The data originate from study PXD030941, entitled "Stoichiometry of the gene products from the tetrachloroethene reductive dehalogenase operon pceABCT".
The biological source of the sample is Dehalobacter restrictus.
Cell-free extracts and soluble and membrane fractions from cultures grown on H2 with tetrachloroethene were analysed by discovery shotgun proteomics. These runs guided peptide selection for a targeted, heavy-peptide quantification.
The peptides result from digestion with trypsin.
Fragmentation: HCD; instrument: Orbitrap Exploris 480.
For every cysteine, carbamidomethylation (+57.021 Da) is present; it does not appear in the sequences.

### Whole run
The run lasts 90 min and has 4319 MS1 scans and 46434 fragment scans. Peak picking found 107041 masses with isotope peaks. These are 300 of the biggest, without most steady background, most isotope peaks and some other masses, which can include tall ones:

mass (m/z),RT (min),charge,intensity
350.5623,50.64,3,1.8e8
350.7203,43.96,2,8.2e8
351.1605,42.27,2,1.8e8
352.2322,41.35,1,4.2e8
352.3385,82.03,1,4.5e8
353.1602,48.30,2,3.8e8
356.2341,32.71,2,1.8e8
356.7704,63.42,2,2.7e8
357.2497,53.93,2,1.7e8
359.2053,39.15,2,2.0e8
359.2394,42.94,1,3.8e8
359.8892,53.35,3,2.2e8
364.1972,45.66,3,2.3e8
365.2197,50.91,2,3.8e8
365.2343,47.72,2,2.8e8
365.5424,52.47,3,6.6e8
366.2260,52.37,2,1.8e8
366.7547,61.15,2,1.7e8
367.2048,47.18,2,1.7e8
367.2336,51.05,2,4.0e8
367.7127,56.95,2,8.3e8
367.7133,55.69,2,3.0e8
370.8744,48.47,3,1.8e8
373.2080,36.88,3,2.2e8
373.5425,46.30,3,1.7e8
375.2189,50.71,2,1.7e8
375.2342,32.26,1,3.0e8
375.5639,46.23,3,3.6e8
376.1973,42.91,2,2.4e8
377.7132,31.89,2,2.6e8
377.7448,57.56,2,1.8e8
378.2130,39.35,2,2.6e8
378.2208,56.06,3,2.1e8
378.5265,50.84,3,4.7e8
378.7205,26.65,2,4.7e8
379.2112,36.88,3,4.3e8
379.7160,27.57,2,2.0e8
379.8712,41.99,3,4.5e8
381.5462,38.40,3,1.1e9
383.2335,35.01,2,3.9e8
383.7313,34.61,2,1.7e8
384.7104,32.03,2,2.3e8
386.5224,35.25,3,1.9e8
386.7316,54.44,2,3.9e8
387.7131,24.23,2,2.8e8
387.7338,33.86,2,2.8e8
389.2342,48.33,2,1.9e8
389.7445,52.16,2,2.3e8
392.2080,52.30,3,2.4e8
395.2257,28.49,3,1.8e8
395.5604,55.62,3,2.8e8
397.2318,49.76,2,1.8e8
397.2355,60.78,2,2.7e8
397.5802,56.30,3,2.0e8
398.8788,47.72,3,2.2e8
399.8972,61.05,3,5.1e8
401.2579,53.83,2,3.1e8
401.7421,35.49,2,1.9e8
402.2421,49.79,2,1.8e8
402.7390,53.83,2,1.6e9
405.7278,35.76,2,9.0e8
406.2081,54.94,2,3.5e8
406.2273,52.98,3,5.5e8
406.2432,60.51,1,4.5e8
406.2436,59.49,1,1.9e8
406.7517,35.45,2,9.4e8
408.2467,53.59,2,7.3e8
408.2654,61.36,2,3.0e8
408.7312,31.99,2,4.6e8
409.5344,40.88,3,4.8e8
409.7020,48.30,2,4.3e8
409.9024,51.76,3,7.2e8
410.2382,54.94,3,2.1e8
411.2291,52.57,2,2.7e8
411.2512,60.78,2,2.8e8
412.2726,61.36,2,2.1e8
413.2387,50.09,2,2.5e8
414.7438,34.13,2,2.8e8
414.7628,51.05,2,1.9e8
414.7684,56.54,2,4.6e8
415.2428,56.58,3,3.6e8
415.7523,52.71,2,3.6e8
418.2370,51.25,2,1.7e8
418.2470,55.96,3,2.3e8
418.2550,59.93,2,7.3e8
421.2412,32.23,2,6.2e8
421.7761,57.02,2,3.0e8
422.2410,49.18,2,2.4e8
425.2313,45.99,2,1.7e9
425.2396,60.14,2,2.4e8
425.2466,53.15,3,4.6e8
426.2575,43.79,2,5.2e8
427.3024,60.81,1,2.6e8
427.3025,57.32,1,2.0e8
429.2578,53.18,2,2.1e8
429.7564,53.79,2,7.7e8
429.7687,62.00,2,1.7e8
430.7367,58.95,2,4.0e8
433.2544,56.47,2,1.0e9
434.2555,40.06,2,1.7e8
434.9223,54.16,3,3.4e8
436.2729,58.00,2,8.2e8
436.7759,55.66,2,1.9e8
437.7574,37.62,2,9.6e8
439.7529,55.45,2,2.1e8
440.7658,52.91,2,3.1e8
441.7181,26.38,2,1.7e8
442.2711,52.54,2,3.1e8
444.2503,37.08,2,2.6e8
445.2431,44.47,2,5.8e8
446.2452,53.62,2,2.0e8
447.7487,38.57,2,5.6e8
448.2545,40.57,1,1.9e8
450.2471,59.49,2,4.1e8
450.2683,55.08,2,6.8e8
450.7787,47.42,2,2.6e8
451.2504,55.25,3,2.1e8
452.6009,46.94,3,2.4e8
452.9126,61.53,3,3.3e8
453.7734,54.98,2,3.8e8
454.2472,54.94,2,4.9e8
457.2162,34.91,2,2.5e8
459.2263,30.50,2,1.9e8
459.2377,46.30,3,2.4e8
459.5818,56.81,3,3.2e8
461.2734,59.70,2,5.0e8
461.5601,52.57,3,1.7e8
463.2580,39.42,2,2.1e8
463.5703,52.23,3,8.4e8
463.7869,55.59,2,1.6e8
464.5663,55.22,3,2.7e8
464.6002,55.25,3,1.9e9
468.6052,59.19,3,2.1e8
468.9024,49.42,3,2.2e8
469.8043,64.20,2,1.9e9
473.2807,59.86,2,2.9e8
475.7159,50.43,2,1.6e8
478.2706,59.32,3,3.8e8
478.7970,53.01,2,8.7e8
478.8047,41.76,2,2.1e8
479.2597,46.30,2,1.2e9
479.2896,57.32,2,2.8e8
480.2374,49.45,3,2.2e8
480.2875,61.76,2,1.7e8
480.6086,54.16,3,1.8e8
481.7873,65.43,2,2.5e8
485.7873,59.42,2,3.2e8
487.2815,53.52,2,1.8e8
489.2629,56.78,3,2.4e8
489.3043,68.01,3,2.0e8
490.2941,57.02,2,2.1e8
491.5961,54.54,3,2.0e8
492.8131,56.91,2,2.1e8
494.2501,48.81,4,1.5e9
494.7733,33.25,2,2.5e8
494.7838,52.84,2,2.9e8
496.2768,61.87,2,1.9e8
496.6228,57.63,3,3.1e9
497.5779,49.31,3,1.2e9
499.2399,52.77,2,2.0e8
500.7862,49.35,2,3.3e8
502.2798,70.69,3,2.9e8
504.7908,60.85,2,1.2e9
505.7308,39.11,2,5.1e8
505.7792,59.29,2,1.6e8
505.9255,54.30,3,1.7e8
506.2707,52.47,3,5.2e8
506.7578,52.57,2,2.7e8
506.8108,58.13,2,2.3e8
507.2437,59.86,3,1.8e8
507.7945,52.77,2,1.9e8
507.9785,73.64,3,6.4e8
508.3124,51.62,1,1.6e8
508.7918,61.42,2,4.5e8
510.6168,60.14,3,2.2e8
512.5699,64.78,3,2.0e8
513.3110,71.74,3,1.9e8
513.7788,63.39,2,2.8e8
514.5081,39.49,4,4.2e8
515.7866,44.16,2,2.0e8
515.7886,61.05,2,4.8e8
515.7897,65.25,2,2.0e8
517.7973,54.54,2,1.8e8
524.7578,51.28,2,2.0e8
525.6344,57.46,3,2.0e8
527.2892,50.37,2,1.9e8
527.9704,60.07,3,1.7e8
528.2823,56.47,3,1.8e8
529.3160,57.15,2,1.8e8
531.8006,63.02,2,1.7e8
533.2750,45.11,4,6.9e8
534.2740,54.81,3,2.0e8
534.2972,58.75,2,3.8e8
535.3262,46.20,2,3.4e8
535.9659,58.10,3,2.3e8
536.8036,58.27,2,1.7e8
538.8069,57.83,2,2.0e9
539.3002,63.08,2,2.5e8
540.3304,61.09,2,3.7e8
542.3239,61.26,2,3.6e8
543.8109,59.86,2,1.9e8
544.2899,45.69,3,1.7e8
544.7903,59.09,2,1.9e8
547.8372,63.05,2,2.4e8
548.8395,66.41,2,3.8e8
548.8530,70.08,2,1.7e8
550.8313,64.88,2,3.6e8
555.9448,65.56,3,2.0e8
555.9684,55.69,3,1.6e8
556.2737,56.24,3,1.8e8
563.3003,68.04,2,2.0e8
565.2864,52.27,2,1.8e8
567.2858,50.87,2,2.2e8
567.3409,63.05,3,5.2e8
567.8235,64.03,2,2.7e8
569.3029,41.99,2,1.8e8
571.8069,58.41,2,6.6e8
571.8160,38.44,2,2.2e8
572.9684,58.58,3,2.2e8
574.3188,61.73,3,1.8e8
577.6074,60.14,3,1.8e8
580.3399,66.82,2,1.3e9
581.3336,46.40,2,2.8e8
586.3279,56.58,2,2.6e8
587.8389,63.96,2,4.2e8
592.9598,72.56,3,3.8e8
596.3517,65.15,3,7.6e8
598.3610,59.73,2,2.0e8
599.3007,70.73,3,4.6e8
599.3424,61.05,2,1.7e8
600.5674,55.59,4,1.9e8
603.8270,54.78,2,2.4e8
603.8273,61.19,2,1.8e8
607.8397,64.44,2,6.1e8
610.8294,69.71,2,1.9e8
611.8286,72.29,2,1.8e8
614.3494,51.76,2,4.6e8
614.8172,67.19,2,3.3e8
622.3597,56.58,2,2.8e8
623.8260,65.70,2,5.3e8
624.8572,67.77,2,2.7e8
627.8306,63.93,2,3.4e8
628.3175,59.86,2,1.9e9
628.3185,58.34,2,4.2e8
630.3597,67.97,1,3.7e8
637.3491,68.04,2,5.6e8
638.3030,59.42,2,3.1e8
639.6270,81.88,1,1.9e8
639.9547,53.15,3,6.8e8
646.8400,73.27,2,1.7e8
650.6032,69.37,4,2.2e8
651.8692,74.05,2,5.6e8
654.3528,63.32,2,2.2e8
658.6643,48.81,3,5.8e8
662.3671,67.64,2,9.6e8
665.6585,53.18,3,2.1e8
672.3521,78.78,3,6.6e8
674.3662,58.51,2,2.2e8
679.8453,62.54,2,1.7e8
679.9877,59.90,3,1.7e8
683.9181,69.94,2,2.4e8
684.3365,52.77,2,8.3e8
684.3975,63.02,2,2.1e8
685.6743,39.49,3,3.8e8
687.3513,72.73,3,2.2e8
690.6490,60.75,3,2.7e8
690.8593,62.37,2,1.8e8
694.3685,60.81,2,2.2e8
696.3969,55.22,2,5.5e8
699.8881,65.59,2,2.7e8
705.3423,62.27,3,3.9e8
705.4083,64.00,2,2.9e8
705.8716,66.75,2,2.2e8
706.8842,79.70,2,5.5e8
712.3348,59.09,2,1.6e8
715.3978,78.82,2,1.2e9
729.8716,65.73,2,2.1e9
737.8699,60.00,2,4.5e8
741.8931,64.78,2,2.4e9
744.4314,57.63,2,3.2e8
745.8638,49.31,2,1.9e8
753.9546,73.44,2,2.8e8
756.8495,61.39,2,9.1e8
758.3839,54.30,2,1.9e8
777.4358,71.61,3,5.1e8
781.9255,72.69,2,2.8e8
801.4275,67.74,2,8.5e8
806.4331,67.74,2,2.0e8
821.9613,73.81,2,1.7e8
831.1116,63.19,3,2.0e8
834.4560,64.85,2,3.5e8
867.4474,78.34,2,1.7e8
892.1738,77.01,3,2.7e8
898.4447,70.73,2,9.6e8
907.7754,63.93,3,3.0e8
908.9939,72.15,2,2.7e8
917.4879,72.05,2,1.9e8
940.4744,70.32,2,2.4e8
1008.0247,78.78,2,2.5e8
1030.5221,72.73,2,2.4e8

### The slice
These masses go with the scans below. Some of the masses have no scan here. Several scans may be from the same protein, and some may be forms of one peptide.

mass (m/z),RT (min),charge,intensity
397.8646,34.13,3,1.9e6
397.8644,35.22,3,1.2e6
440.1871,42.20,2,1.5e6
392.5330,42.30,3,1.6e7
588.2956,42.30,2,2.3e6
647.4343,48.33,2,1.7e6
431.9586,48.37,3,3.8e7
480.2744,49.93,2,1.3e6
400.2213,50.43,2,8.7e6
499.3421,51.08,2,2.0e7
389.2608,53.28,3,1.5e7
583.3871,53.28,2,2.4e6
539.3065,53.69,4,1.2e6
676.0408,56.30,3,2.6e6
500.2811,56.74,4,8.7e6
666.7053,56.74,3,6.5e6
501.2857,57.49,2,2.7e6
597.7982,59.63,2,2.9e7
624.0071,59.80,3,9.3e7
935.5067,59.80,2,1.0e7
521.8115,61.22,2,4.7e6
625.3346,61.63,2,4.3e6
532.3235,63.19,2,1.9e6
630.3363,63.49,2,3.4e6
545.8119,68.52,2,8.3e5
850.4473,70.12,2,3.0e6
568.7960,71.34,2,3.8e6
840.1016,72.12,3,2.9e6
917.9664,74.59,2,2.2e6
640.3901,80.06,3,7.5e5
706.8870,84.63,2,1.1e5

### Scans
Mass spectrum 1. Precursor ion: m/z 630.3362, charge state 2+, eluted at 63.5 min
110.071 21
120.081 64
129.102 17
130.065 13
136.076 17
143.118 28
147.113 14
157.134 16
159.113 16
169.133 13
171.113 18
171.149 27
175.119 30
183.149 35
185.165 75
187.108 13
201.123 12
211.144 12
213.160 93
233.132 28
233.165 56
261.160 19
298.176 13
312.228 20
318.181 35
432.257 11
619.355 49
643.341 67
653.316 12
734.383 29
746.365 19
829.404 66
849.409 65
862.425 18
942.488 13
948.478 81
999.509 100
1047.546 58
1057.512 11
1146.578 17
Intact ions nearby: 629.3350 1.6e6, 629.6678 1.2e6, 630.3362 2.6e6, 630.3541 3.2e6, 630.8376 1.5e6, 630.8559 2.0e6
Likeliest peptide: IFGLGEPELER
ID confidence: 0.99
Next best: none
Peak annotations:
999.509,y9
643.341,y5
829.404,y7
120.081,imm(F)
233.165,a2
318.181,b3
175.119,y1
261.160,b2
1146.578,y10
942.488,y8
Further peaks fit a co-eluting peptide: VLVVDDSPFIR, 2+, precursor 630.35. Ions: b2 213.160, b3 312.228, y5 619.355, y6 734.383, y7 849.409, y8 948.478, y9 1047.546

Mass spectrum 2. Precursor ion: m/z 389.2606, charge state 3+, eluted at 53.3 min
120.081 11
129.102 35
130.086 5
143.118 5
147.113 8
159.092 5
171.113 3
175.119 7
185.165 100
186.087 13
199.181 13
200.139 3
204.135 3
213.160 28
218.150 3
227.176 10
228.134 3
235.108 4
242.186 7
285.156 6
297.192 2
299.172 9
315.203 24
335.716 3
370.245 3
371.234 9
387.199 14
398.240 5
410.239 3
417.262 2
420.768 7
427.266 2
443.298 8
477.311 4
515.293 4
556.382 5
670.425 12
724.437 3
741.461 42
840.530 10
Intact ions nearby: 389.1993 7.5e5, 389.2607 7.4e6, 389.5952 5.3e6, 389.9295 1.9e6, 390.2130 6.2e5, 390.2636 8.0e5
Likeliest peptide: VILVANLKPAK
ID confidence: 0.99
Next best: none
Peak annotations:
185.165,a2
741.461,y7
129.102,y1-H2O
213.160,b2
315.203,y3
199.181,IL-CO internal
186.087,AN internal
670.425,y6
840.530,y8
227.176,IL internal
299.172,ANL internal
371.234,y7++
147.113,y1
443.298,y4
242.186,LK internal
420.768,y8++
285.156,VAN internal
556.382,y5
398.240,LVAN internal
130.086,y1-NH3
143.118,VA-CO internal
477.311,y9++
171.113,VA internal
724.437,y7-NH3
335.716,y6++
218.150,y2
200.139,y2-H2O
228.134,NL internal
427.266,ANLK internal
297.192,y3-H2O

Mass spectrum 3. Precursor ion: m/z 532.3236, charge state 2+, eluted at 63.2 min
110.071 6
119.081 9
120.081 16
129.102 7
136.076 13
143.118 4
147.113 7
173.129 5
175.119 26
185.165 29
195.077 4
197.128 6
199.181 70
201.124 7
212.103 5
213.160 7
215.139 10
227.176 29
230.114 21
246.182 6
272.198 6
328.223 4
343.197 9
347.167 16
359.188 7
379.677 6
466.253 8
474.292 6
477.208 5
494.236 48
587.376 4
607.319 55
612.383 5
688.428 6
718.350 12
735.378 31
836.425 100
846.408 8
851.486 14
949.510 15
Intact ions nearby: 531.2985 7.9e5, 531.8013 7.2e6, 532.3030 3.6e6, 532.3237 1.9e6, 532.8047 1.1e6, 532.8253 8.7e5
Likeliest peptide: VIYTILDVK
ID confidence: 0.99
Next best: none
Peak annotations:
185.165,a2
851.486,y7
136.076,imm(Y)
343.197,y3-H2O
147.113,y1
213.160,b2
129.102,y1-H2O
246.182,y2
688.428,y6
474.292,y4
587.376,y5
Further peaks fit a co-eluting peptide: LLTQLFGDR, 2+, precursor 531.80. Ions: y1 175.119, b2 227.176, b3 328.223, y3 347.167, y4 494.236, y5 607.319, y6 735.378, y7 836.425, y8 949.510

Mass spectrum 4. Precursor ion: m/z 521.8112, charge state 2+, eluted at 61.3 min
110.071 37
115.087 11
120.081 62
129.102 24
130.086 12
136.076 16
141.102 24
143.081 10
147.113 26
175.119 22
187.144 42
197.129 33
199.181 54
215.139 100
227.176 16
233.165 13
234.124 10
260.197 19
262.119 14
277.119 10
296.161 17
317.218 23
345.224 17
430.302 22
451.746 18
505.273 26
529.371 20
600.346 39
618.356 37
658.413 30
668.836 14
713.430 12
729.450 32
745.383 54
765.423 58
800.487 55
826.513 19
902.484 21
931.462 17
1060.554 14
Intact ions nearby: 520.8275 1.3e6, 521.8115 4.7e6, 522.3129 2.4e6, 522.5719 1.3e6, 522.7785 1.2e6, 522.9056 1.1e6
Likeliest peptide: EIAAEVLGLK
ID confidence: 0.99
Next best: none
Peak annotations:
215.139,a2
800.487,y8
729.450,y7
658.413,y6
147.113,y1
129.102,y1-H2O
317.218,y3
430.302,y4
529.371,y5
260.197,y2
296.161,b3-H2O
130.086,y1-NH3
Further peaks fit a co-eluting peptide: ILFESAHFLGSSVR, 3+, precursor 521.62. Ions: y1 175.119, b2 227.176, y5 505.273, y6 618.356, y7 765.423, y8 902.484, y10 1060.554

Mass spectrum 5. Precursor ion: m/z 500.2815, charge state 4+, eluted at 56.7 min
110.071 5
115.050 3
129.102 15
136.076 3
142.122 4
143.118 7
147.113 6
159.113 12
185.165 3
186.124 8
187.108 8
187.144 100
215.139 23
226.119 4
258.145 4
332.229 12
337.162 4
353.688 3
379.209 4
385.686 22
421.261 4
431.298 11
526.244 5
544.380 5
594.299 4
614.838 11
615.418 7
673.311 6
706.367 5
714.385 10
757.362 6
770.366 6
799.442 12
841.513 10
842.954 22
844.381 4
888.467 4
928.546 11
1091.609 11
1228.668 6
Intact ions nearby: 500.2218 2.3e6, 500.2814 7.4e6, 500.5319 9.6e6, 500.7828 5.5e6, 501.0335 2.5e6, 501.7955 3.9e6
Likeliest peptide: TIVSGIAQHYSPEALVGKK
ID confidence: 0.99
Next best: none
Peak annotations:
187.144,a2
215.139,b2
842.954,y16++
129.102,y1-H2O
332.229,y3
799.442,y15++
159.113,VS-CO internal
928.546,y9
431.298,y4
614.838,y11++
1091.609,y10
841.513,y8
714.385,y13++
186.124,GK internal
187.108,VS internal
615.418,y6
1228.668,y11
147.113,y1
544.380,y5
110.071,imm(H)
258.145,SGI internal
421.261,y8++
337.162,AQH internal
136.076,imm(Y)
Further peaks fit a co-eluting peptide: GGDPFM[Oxidation]FGR, 2+, precursor 500.22. Ions: b2 115.050, y3 379.209, y4 526.244, y5 673.311, y6 770.366

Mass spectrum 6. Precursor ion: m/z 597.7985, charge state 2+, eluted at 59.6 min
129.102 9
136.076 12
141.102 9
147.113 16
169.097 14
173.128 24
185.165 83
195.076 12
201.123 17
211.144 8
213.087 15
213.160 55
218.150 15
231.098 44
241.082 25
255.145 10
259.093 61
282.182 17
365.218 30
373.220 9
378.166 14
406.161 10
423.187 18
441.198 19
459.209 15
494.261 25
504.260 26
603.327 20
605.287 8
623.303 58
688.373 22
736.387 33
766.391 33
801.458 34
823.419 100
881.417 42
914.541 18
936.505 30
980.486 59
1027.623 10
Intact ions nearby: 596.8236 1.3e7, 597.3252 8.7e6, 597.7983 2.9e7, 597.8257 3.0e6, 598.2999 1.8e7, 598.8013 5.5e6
Likeliest peptide: EEISIEEFAK
ID confidence: 0.99
Next best: none
Peak annotations:
823.419,y7
259.093,b2
623.303,y5
231.098,a2
736.387,y6
365.218,y3
936.505,y8
241.082,b2-H2O
494.261,y4
441.198,b4-H2O
201.123,y2-NH3
147.113,y1
218.150,y2
459.209,b4
406.161,EEF internal
129.102,y1-H2O
605.287,y5-H2O

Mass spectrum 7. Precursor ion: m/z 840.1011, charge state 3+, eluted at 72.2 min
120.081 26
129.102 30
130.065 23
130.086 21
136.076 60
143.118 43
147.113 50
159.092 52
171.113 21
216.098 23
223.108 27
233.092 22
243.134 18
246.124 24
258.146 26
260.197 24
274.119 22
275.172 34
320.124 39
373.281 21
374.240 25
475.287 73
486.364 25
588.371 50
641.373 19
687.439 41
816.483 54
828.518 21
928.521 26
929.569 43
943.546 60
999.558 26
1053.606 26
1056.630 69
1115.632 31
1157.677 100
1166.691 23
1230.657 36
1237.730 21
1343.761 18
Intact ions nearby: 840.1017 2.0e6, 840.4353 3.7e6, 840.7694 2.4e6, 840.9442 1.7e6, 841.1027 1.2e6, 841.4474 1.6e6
Likeliest peptide: GIMSQGMILAASQDGELEVLTVQK
ID confidence: 0.90
Next best: none
Peak annotations:
475.287,y4
816.483,y7
147.113,y1
588.371,y5
929.569,y8
143.118,a2
687.439,y6
1230.657,y11
275.172,y2
1115.632,y10
129.102,y1-H2O
258.146,y2-NH3
374.240,y3
130.086,y1-NH3
171.113,b2

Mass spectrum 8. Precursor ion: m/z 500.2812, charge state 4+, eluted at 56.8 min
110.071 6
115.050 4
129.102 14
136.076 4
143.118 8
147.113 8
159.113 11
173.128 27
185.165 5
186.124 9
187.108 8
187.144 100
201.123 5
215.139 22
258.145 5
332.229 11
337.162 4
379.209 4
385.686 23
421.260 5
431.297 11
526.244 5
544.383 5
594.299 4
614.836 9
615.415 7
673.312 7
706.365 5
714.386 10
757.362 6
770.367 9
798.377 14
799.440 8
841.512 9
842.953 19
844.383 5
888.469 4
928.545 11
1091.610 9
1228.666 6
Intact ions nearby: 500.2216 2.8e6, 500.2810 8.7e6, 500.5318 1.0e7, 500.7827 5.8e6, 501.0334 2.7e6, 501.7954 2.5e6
The same precursor as scan 5 and at about the same time. Shared peaks include that scan's y8++, y9, y10, y11, y11++, y13++, y15++ and y16++.
Likeliest peptide: TIVSGIAQHYSPEALVGKK
ID confidence: 0.99
Next best: none
Peak annotations:
187.144,a2
215.139,b2
842.953,y16++
129.102,y1-H2O
928.545,y9
431.297,y4
159.113,VS-CO internal
332.229,y3
714.386,y13++
1091.610,y10
614.836,y11++
186.124,GK internal
841.512,y8
799.440,y15++
147.113,y1
187.108,VS internal
615.415,y6
110.071,imm(H)
1228.666,y11
421.260,y8++
544.383,y5
258.145,SGI internal
337.162,AQH internal
136.076,imm(Y)
Further peaks fit a co-eluting peptide: GGDPFM[Oxidation]FGR, 2+, precursor 500.22. Ions: b2 115.050, y3 379.209, y4 526.244, y5 673.312, y6 770.367

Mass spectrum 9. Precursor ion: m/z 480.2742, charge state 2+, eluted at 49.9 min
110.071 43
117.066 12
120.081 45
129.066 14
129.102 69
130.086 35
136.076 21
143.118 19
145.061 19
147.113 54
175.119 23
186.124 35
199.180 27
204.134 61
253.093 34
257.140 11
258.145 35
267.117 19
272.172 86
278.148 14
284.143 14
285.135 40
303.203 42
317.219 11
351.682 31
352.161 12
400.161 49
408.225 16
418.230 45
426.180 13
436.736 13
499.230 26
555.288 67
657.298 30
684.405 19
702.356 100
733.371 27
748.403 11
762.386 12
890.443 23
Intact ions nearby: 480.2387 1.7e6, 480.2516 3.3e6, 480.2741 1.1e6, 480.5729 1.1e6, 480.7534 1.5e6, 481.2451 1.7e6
Likeliest peptide: LLTLDEQK
ID confidence: 0.55
Next best: none
Peak annotations:
129.102,y1-H2O
147.113,y1
130.086,y1-NH3
258.145,y2-NH3
733.371,y6
199.180,a2

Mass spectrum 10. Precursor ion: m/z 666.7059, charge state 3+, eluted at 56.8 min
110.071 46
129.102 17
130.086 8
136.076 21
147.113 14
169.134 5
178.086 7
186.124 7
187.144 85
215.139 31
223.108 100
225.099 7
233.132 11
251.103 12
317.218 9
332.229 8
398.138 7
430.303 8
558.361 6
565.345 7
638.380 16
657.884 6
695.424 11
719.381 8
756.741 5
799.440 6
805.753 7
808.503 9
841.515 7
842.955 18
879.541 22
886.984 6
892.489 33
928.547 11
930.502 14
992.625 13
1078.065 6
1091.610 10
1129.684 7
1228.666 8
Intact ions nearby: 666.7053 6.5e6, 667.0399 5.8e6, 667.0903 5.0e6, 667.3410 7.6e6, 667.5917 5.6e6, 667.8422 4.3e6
The same neutral mass as scan 8, in a different charge state and at about the same time. The peaks in common include scan 8's y1, y3, y8, y9, y10, y11, y15++ and y16++.
Likeliest peptide: TIVSGIAQHYSPEALVGKK
ID confidence: 0.99
Next best: none
Peak annotations:
223.108,YS-CO internal
187.144,a2
110.071,imm(H)
892.489,y17++
215.139,b2
136.076,imm(Y)
842.955,y16++
129.102,y1-H2O
147.113,y1
251.103,YS internal
928.547,y9
1091.610,y10
1228.666,y11
332.229,y3
130.086,y1-NH3
841.515,y8
186.124,GK internal
799.440,y15++

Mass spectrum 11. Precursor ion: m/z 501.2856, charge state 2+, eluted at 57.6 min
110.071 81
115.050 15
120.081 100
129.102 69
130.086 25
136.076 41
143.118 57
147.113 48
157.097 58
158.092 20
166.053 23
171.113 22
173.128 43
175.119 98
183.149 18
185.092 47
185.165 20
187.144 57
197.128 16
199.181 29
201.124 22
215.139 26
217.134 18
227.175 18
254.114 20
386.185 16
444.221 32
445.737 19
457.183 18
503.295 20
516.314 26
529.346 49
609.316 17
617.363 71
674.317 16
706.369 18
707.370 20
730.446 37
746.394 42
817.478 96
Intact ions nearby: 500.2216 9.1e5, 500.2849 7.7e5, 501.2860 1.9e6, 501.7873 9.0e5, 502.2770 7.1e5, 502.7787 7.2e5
Likeliest peptide: SPSLTLLDR
ID confidence: 0.99
Next best: none
Peak annotations:
175.119,y1
817.478,y7
617.363,y5
157.097,a2
185.092,b2
730.446,y6
516.314,y4
158.092,y1-NH3
254.114,b3-H2O

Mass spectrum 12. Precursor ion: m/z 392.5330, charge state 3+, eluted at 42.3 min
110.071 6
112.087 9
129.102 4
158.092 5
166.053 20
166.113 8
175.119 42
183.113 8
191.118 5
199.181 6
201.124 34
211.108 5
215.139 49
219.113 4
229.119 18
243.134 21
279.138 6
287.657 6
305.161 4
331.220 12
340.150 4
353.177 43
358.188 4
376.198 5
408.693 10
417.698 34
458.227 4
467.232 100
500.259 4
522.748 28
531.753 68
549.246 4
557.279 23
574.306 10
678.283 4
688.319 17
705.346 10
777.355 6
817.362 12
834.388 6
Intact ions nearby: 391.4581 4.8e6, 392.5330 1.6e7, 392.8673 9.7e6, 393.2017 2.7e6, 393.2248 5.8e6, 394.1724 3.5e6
Likeliest peptide: LEVEMGGERR
ID confidence: 0.99
Next best: none
Peak annotations:
467.232,y8++
531.753,y9++
215.139,a2
353.177,y6++
175.119,y1
201.124,EV-CO internal
417.698,y7++
522.748,y9-H2O++
557.279,y5-NH3
243.134,b2
229.119,EV internal
688.319,y6-NH3
331.220,y2
817.362,y7-NH3
574.306,y5
705.346,y6
408.693,y7-H2O++
112.087,imm(R-NH3)
166.113,y2++
287.657,y5++
834.388,y7
158.092,y1-NH3
211.108,EV-H2O internal
458.227,y8-H2O++
500.259,y4-NH3

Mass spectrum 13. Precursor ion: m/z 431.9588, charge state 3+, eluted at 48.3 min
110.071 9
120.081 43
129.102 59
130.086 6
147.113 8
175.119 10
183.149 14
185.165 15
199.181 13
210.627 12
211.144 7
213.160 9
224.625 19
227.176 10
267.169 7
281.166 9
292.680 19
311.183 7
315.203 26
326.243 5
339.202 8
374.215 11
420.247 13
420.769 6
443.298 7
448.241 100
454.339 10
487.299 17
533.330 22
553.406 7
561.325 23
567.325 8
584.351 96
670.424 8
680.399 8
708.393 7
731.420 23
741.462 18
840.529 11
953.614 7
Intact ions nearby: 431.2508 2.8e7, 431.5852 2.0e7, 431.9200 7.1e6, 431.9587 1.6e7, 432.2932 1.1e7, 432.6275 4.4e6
Relative to scan 2, this peptide measures about 128.09 Da heavier. Shared peaks include that scan's y1, y3, y4, y6, y7, y8 and y8++.
Likeliest peptide: KVILVANLKPAK
ID confidence: 0.99
Next best: none
Peak annotations:
129.102,y1-H2O
315.203,y3
741.462,y7
840.529,y8
454.339,b4
147.113,y1
670.424,y6
211.144,b2-NH3
443.298,y4
553.406,b5
953.614,y9
130.086,y1-NH3
420.769,y8++
Further peaks fit a co-eluting peptide: RPGHIFPLQAR, 3+, precursor 431.25. Ions: y1 175.119, b3 311.183, y3 374.215, b4 448.241, y4 487.299, b5 561.325, y5 584.351, b6 708.393, y6 731.420

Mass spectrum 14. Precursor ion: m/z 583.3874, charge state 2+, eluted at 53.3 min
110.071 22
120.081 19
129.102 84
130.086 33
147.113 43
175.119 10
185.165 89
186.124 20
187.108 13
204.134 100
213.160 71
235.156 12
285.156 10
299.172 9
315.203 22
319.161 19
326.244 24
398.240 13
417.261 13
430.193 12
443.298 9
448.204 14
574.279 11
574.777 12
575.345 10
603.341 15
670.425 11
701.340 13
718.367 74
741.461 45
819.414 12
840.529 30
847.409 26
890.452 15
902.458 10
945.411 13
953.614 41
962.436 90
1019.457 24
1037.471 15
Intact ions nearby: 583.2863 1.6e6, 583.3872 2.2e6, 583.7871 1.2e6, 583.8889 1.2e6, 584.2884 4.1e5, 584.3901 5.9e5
The same neutral mass as scan 2, in a different charge state and at about the same time. Shared peaks include that scan's b2, y1, y3, y4, y6, y7 and y8.
Likeliest peptide: VILVANLKPAK
ID confidence: 0.99
Next best: none
Peak annotations:
185.165,a2
129.102,y1-H2O
213.160,b2
741.461,y7
147.113,y1
953.614,y9
130.086,y1-NH3
840.529,y8
326.244,b3
315.203,y3
398.240,LVAN internal
670.425,y6
285.156,VAN internal
443.298,y4
299.172,ANL internal
Further peaks fit a co-eluting peptide: RLFWDEDGK, 2+, precursor 583.29. Ions: y2 204.134, y3 319.161, b3 417.261, y4 448.204, b4 603.341, b5 718.367, b6 847.409, b7 962.436, b8 1019.457

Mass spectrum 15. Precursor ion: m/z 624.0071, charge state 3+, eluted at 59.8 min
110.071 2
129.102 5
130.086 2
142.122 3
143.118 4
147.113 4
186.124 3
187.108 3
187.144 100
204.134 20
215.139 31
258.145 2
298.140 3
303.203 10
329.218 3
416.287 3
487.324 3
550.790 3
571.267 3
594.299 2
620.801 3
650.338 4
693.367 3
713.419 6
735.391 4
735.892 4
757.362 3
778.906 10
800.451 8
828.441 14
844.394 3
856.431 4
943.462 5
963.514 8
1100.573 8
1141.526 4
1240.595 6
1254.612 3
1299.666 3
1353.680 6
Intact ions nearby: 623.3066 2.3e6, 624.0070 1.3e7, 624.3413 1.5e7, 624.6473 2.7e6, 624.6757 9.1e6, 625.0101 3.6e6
Compared with scan 8, the neutral mass is about 128.10 Da lighter. Shared peaks include scan 8's b2 and y1. Moved by the same mass: scan 8's y3 to 204.134 (y2 here), y4 to 303.203 (y3 here), y5 to 416.287 (y4 here), y6 to 487.324 (y5 here), y8 to 713.419 (y7 here).
Likeliest peptide: TIVSGIAQHYSPEALVGK
ID confidence: 0.99
Next best: none
Peak annotations:
187.144,a2
215.139,b2
204.134,y2
828.441,y16++
303.203,y3
778.906,y15++
963.514,y9
1100.573,y10
800.451,y8
713.419,y7
129.102,y1-H2O
147.113,y1
650.338,y12++
735.892,y14++ isotope
735.391,y14++
550.790,y10++
416.287,y4
186.124,y2-H2O
187.108,y2-NH3
487.324,y5
1299.666,y12
298.140,PEA internal
130.086,y1-NH3
258.145,SGI internal
110.071,imm(H)

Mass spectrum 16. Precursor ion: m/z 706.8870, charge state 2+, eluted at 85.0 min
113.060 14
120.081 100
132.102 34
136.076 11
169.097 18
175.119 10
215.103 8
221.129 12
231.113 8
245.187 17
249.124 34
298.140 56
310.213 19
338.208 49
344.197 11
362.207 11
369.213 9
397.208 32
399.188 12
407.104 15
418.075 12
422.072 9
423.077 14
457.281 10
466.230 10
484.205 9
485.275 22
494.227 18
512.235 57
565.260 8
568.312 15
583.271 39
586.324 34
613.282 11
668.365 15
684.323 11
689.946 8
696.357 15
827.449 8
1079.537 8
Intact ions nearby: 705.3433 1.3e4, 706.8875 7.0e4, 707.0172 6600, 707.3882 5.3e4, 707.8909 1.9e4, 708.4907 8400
Likeliest peptide: none found

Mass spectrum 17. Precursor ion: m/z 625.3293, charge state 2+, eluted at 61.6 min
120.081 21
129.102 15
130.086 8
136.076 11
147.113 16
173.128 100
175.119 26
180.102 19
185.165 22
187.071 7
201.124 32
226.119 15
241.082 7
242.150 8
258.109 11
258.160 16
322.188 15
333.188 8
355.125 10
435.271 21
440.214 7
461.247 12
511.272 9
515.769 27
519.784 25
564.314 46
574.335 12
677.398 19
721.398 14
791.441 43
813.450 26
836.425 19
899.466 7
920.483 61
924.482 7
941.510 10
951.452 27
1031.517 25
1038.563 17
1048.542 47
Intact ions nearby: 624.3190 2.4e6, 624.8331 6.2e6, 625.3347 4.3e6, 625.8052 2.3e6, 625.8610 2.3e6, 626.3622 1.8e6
Likeliest peptide: SLQENIELFR with an M+1 precursor
ID confidence: 0.90
Next best: none
Peak annotations:
173.128,a2
920.483,y7
1048.542,y8
564.314,y4
791.441,y6
201.124,b2
515.769,y8-H2O++
175.119,y1
1031.517,y8-NH3
435.271,y3
120.081,imm(F)
677.398,y5
322.188,y2
258.109,QE internal
242.150,LQ internal
440.214,b4-H2O

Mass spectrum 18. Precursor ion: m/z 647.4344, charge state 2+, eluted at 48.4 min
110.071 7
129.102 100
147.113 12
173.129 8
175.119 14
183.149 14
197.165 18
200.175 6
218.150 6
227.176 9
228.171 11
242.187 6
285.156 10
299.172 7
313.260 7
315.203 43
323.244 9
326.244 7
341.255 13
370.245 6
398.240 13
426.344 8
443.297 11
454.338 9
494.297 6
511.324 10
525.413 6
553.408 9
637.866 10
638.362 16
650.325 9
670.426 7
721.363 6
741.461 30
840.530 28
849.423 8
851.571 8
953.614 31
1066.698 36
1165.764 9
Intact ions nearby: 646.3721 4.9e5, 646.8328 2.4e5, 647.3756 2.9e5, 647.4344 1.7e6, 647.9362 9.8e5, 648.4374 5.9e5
Same neutral mass as scan 13, in a different charge state and at about the same time. The peaks in common include that scan's b5, y1, y3, y4, y6, y7, y8 and y9.
Likeliest peptide: KVILVANLKPAK
ID confidence: 0.99
Next best: none
Peak annotations:
129.102,y1-H2O
315.203,y3
1066.698,y10
953.614,y9
741.461,y7
840.530,y8
398.240,LVAN internal
341.255,b3
147.113,y1
443.297,y4
228.171,b2
285.156,VAN internal
553.408,b5
1165.764,y11
454.338,b4
227.176,IL internal
323.244,b3-H2O
851.571,b8
426.344,a4
326.244,VIL internal
313.260,a3
670.426,y6
299.172,ANL internal
525.413,a5
200.175,a2
242.187,LK internal
218.150,y2

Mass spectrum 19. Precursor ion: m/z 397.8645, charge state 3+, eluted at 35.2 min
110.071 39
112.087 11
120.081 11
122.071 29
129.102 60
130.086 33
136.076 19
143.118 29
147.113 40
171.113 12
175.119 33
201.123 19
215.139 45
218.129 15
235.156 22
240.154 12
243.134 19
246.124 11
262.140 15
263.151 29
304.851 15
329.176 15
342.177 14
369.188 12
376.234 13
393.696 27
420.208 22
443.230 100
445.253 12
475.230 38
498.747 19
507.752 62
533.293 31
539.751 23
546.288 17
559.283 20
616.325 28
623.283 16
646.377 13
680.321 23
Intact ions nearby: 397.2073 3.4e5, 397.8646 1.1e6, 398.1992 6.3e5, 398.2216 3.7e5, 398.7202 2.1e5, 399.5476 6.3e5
Relative to scan 12, this peptide measures about 15.99 Da heavier. Recurring here: scan 12's b2 and y1. Shifted by that mass, divided by the ion's charge: scan 12's y8++ to 475.230, y9++ to 539.751.
Likeliest peptide: LEVEM[Oxidation]GGERR
ID confidence: 0.90
Next best: none
Peak annotations:
443.230,y3-NH3
507.752,y9-CH4SO++
215.139,a2
475.230,y8++
175.119,y1
539.751,y9++
243.134,b2
112.087,imm(R-NH3)

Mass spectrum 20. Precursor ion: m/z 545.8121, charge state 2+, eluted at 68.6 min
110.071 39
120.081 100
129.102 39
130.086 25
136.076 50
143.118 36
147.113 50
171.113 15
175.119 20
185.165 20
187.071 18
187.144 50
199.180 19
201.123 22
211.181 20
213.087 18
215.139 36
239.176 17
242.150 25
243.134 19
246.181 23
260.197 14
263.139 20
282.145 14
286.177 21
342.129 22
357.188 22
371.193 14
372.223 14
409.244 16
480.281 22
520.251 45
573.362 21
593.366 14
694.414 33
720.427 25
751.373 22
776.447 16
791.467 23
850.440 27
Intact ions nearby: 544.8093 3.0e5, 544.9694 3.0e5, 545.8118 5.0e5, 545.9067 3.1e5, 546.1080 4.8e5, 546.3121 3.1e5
Likeliest peptide: EGLAFIEALK
ID confidence: 0.90
Next best: none
Peak annotations:
120.081,imm(F)
147.113,y1
129.102,y1-H2O
720.427,y6
130.086,y1-NH3
791.467,y7
573.362,y5
187.071,b2
371.193,b4
282.145,b3-H2O
260.197,y2
Further peaks fit a co-eluting peptide: AGIIEPDEITLAYVK, 3+, precursor 544.64. Ions: b3 242.150, y2 246.181, y3 409.244, y4 480.281, y5 593.366, y6 694.414

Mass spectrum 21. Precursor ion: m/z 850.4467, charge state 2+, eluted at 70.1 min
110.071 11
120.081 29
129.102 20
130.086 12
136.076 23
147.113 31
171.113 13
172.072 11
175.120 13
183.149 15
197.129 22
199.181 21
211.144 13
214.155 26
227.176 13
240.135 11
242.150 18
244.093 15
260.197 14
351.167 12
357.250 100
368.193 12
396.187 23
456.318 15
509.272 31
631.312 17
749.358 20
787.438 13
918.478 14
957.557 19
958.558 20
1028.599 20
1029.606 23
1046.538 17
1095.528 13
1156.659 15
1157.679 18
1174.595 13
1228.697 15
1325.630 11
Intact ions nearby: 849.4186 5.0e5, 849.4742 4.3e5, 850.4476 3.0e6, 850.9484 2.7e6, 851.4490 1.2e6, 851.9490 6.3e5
Likeliest peptide: QLGNLQQMAEMVPLK
ID confidence: 0.99
Next best: none
Peak annotations:
357.250,y3
509.272,b5-NH3
147.113,y1
214.155,a2
396.187,b4-NH3
197.129,VP internal
129.102,y1-H2O
242.150,b2
1046.538,y9
456.318,y4
183.149,PL-CO internal
918.478,y8
260.197,y2
787.438,y7
1174.595,y10
1095.528,b10-H2O
171.113,LG internal
211.144,PL internal
130.086,y1-NH3
172.072,GN internal
1325.630,b12-H2O

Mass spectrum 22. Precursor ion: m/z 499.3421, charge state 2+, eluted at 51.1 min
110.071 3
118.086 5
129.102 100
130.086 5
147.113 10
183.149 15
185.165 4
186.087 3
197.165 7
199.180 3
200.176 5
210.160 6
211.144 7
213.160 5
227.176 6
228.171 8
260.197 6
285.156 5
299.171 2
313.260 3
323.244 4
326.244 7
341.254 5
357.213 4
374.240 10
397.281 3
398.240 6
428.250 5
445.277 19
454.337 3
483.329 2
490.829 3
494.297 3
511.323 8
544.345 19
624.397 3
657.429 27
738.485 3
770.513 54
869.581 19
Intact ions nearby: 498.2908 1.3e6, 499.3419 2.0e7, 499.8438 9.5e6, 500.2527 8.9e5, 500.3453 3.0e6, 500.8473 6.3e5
Against scan 18, this peptide measures about 296.18 Da lighter. Recurring here: scan 18's b2, b3, b4 and y1. Shifted by that mass: that scan's y6 to 374.240 (y3 here), y7 to 445.277 (y4 here), y8 to 544.345 (y5 here), y9 to 657.429 (y6 here), y10 to 770.513 (y7 here).
Likeliest peptide: KVILVANLK
ID confidence: 0.99
Next best: none
Peak annotations:
129.102,y1-H2O
770.513,y7
657.429,y6
544.345,y5
445.277,y4
869.581,y8
147.113,y1
374.240,y3
228.171,b2
326.244,VIL internal
211.144,b2-NH3
210.160,b2-H2O
227.176,IL internal
398.240,LVAN internal
260.197,y2
200.176,a2
130.086,y1-NH3
341.254,b3
213.160,VI internal
285.156,VAN internal
428.250,y4-NH3
357.213,y3-NH3
185.165,VI-CO internal
323.244,b3-H2O
313.260,a3
490.829,prec-NH3++
738.485,b7
199.180,IL-CO internal
186.087,AN internal
397.281,ILVA internal
454.337,b4
299.171,ANL internal

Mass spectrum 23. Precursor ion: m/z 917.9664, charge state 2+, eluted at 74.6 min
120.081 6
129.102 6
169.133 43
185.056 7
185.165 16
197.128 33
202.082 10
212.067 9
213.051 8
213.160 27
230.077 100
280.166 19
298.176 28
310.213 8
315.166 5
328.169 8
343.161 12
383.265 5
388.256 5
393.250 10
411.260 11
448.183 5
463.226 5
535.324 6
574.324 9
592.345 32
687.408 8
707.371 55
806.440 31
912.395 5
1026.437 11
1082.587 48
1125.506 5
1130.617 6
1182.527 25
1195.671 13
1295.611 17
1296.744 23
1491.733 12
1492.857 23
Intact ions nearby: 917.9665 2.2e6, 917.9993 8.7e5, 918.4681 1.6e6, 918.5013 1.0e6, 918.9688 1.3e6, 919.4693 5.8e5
Likeliest peptide: unidentified

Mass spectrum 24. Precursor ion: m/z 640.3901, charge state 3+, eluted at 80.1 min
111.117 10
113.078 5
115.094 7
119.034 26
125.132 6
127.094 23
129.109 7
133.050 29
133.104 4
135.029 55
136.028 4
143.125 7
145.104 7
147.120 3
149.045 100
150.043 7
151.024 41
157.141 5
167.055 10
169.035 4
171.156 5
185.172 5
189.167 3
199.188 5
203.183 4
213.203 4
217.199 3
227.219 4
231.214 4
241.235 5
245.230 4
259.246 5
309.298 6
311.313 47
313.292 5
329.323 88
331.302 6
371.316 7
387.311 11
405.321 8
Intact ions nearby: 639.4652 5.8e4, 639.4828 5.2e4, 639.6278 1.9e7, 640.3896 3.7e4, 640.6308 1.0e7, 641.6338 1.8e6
Likeliest peptide: unknown

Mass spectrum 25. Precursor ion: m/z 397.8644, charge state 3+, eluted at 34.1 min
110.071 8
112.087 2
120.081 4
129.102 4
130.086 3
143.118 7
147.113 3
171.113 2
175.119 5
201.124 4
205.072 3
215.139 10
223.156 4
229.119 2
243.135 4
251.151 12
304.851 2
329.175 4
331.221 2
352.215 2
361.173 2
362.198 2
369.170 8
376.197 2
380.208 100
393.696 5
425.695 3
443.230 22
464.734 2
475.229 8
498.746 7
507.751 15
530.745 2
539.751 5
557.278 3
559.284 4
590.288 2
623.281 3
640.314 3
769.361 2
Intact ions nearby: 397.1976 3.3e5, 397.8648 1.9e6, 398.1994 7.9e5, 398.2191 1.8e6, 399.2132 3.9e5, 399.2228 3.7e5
Same precursor as scan 19. The peaks in common include scan 19's b2, y1, y8++ and y9++.
Likeliest peptide: LEVEM[Oxidation]GGERR
ID confidence: 0.99
Next best: none
Peak annotations:
443.230,y3-NH3
507.751,y9-CH4SO++
215.139,a2
475.229,y8++
539.751,y9++
393.696,y7-CH4SO++
175.119,y1
329.175,y6-CH4SO++
243.135,b2
425.695,y7++
557.278,y5-NH3
331.221,y2
361.173,y6++
112.087,imm(R-NH3)
530.745,y9-H2O++

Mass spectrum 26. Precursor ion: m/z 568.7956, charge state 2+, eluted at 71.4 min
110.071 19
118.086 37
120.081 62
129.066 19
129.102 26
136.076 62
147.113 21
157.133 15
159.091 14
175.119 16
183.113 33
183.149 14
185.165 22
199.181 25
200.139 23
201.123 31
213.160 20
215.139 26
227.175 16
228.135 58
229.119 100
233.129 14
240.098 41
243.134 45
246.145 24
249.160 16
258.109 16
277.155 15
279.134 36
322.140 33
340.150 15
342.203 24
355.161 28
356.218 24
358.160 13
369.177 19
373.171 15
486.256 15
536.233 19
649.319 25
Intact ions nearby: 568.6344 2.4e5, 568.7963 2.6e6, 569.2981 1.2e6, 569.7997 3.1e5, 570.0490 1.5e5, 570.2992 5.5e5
Likeliest peptide: IDVSAYLEQV
ID confidence: 0.99
Next best: none
Peak annotations:
229.119,b2
136.076,imm(Y)
228.135,y2-H2O
118.086,y1
322.140,SAY internal
201.123,a2
649.319,b6
246.145,y2
486.256,b5
373.171,DVSA internal
358.160,y3-NH3

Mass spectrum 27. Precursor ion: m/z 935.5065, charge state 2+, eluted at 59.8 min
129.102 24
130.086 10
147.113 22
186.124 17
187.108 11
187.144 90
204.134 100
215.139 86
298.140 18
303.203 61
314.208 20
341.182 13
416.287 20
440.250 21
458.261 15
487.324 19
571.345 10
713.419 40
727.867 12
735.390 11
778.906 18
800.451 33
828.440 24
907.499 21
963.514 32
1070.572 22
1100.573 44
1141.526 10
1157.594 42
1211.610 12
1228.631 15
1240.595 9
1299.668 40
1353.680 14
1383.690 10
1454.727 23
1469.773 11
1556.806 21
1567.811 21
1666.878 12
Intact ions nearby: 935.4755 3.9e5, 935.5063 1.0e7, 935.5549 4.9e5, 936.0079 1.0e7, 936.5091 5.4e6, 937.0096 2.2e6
Same neutral mass as scan 15, in a different charge state and at about the same time. The peaks in common include that scan's y7, y8, y9, y10, y12, y14++, y15++ and y16++.
Likeliest peptide: TIVSGIAQHYSPEALVGK
ID confidence: 0.99
Next best: none
Peak annotations:
204.134,y2
187.144,a2
215.139,b2
303.203,y3
1100.573,y10
1157.594,b11
713.419,y7
1299.668,y12
800.451,y8
963.514,y9
828.440,y16++
129.102,y1-H2O
1454.727,b14
1070.572,b10
147.113,y1
1567.811,b15
907.499,b9
1556.806,y15
440.250,b5-H2O
416.287,y4
314.208,b3
487.324,y5
298.140,PEA internal
778.906,y15++
186.124,y2-H2O
1228.631,y11
458.261,b5
727.867,b14++
1666.878,b16
1211.610,y11-NH3
187.108,y2-NH3
1469.773,y14
735.390,y14++
571.345,b6
130.086,y1-NH3
1383.690,b13

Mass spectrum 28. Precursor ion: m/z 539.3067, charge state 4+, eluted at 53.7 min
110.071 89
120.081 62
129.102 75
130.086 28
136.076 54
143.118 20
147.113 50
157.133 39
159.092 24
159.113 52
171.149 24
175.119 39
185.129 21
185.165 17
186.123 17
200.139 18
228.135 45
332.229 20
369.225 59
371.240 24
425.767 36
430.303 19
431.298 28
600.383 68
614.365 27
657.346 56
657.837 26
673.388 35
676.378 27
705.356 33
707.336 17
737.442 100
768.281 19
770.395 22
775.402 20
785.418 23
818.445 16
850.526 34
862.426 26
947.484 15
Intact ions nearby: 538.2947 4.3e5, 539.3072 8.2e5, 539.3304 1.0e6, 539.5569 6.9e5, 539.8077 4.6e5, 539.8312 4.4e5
Compared with scan 5, the neutral mass is about 156.10 Da heavier. Shared peaks include that scan's y1, y3 and y4. Shifted by that mass: that scan's b2 to 371.240 (b3 here).
Likeliest peptide: RTIVSGIAQHYSPEALVGKK
ID confidence: 0.90
Next best: none
Peak annotations:
110.071,imm(H)
129.102,y1-H2O
657.346,b12++
136.076,imm(Y)
147.113,y1
431.298,y4
130.086,y1-NH3
614.365,b6
371.240,b3
770.395,b14++
332.229,y3
186.123,b3++
Further peaks fit a co-eluting peptide: GGILHNVLVR, 2+, precursor 539.33. Ions: y1 175.119, b3 228.135, y5 600.383, y6 737.442, y7 850.526

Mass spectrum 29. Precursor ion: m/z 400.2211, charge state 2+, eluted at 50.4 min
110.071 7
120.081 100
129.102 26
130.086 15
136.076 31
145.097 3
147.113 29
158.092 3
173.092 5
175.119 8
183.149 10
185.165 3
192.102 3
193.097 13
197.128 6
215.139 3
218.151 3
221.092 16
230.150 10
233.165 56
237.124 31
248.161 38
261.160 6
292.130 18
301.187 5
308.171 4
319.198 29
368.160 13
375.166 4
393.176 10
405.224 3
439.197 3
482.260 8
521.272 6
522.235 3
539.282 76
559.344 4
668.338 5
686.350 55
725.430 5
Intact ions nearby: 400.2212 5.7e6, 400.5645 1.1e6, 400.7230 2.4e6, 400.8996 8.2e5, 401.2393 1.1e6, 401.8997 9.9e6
Likeliest peptide: LFGYATK
ID confidence: 0.99
Next best: none
Peak annotations:
120.081,imm(F)
539.282,y5
233.165,a2
686.350,y6
248.161,y2
136.076,imm(Y)
147.113,y1
319.198,y3
129.102,y1-H2O
292.130,GYA internal
221.092,GY internal
130.086,y1-NH3
368.160,FGY internal
193.097,GY-CO internal
393.176,GYAT internal
230.150,y2-H2O
482.260,y4
521.272,y5-H2O
261.160,b2
301.187,y3-H2O
173.092,AT internal
668.338,y6-H2O
439.197,FGYA internal
145.097,AT-CO internal

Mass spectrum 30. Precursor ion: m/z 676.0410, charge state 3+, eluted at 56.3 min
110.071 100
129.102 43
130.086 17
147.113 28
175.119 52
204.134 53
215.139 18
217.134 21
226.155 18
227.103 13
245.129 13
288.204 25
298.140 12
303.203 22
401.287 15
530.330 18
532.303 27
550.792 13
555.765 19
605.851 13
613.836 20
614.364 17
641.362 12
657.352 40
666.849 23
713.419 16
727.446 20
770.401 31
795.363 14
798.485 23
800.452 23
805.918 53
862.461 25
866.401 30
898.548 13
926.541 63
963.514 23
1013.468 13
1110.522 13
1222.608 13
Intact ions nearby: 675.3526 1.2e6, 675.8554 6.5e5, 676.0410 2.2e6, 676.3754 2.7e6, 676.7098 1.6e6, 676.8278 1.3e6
Compared with scan 28, the neutral mass is about 128.10 Da lighter. Shared peaks include that scan's b6, b12++, b14++ and y1. Shifted by that mass: scan 28's y3 to 204.134 (y2 here), y4 to 303.203 (y3 here).
Likeliest peptide: RTIVSGIAQHYSPEALVGK
ID confidence: 0.99
Next best: none
Peak annotations:
110.071,imm(H)
926.541,b9
204.134,y2
805.918,b15++
129.102,y1-H2O
657.352,b12++
770.401,b14++
147.113,y1
532.303,b10++
862.461,b16++
963.514,y9
798.485,b8
800.452,y8
303.203,y3
727.446,b7
613.836,b11++
215.139,TI internal
130.086,y1-NH3
614.364,b6
713.419,y7
550.792,y10++
227.103,PE internal
898.548,a9
298.140,PEA internal

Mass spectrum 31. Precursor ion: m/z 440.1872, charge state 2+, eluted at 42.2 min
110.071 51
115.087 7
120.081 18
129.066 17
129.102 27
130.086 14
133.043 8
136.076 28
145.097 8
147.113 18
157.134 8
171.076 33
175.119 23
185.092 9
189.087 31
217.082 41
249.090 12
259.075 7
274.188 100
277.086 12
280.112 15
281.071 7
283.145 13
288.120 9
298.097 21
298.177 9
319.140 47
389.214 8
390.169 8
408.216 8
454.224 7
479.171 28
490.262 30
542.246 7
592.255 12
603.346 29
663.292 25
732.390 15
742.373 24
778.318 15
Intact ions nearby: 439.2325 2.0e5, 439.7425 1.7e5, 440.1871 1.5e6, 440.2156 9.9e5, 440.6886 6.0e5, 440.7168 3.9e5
Likeliest peptide: no peptide assigned
Some peaks fit a peptide that may have been co-isolated: M[Oxidation]EITDVR, 2+, precursor 440.22. Ions: y1 175.119, y2 274.188, b2 277.086, y3 389.214, b3 390.169, y4 490.262, y5 603.346, y6 732.390

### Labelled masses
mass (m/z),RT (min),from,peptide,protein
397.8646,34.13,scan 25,LEVEM[Oxidation]GGERR,metG
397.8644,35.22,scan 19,LEVEM[Oxidation]GGERR,metG
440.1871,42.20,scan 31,not assigned,-
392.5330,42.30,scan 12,LEVEMGGERR,metG
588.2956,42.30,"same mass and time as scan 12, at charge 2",LEVEMGGERR,metG
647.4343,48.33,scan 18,KVILVANLKPAK,metG
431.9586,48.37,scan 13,KVILVANLKPAK,metG
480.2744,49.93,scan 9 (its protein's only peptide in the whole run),LLTLDEQK (uncertain),"mtaD, if the peptide is right (rests on one peptide)"
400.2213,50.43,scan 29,LFGYATK,-
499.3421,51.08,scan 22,KVILVANLK,metG
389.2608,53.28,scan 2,VILVANLKPAK,metG
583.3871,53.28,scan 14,VILVANLKPAK,metG
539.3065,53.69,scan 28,RTIVSGIAQHYSPEALVGKK,metG
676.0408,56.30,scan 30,RTIVSGIAQHYSPEALVGK,metG
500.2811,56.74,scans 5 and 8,TIVSGIAQHYSPEALVGKK,metG
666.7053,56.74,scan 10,TIVSGIAQHYSPEALVGKK,metG
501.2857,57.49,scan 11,SPSLTLLDR,cinA
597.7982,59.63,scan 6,EEISIEEFAK,metG
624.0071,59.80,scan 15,TIVSGIAQHYSPEALVGK,metG
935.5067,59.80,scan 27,TIVSGIAQHYSPEALVGK,metG
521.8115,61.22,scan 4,EIAAEVLGLK,cinA
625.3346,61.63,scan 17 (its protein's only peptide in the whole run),SLQENIELFR with an M+1 precursor,mtaD (rests on one peptide)
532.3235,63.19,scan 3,VIYTILDVK,dnaG
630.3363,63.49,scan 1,IFGLGEPELER,cinA
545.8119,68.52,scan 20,EGLAFIEALK,dnaG
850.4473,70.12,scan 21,QLGNLQQMAEMVPLK,metG
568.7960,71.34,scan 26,IDVSAYLEQV,metG
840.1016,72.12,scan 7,GIMSQGMILAASQDGELEVLTVQK,metG
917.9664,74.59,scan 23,not assigned,-
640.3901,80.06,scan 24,not assigned,-
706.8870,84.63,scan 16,not assigned,-

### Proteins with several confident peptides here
- Scans 1, 4 and 11: 3 peptides of Putative competence-damage inducible protein (cinA, A0A857DG54). These scans cover residues 79-88, 184-194 and 204-212 of its 414 residues.
- Scans 2, 5, 6, 7, 8, 10, 12, 13, 14, 15, 18, 19, 21, 22, 25, 26, 27, 28 and 30: 12 peptides of Methionine--tRNA ligase (metG, A0A857DEP2). These scans cover residues 506-515, 544-568, 591-630 and 633-656 of its 665 residues.
- Scans 3 and 20: 2 peptides of DNA primase (dnaG, A0A857DG18). These scans cover residues 78-87 and 209-217 of its 611 residues.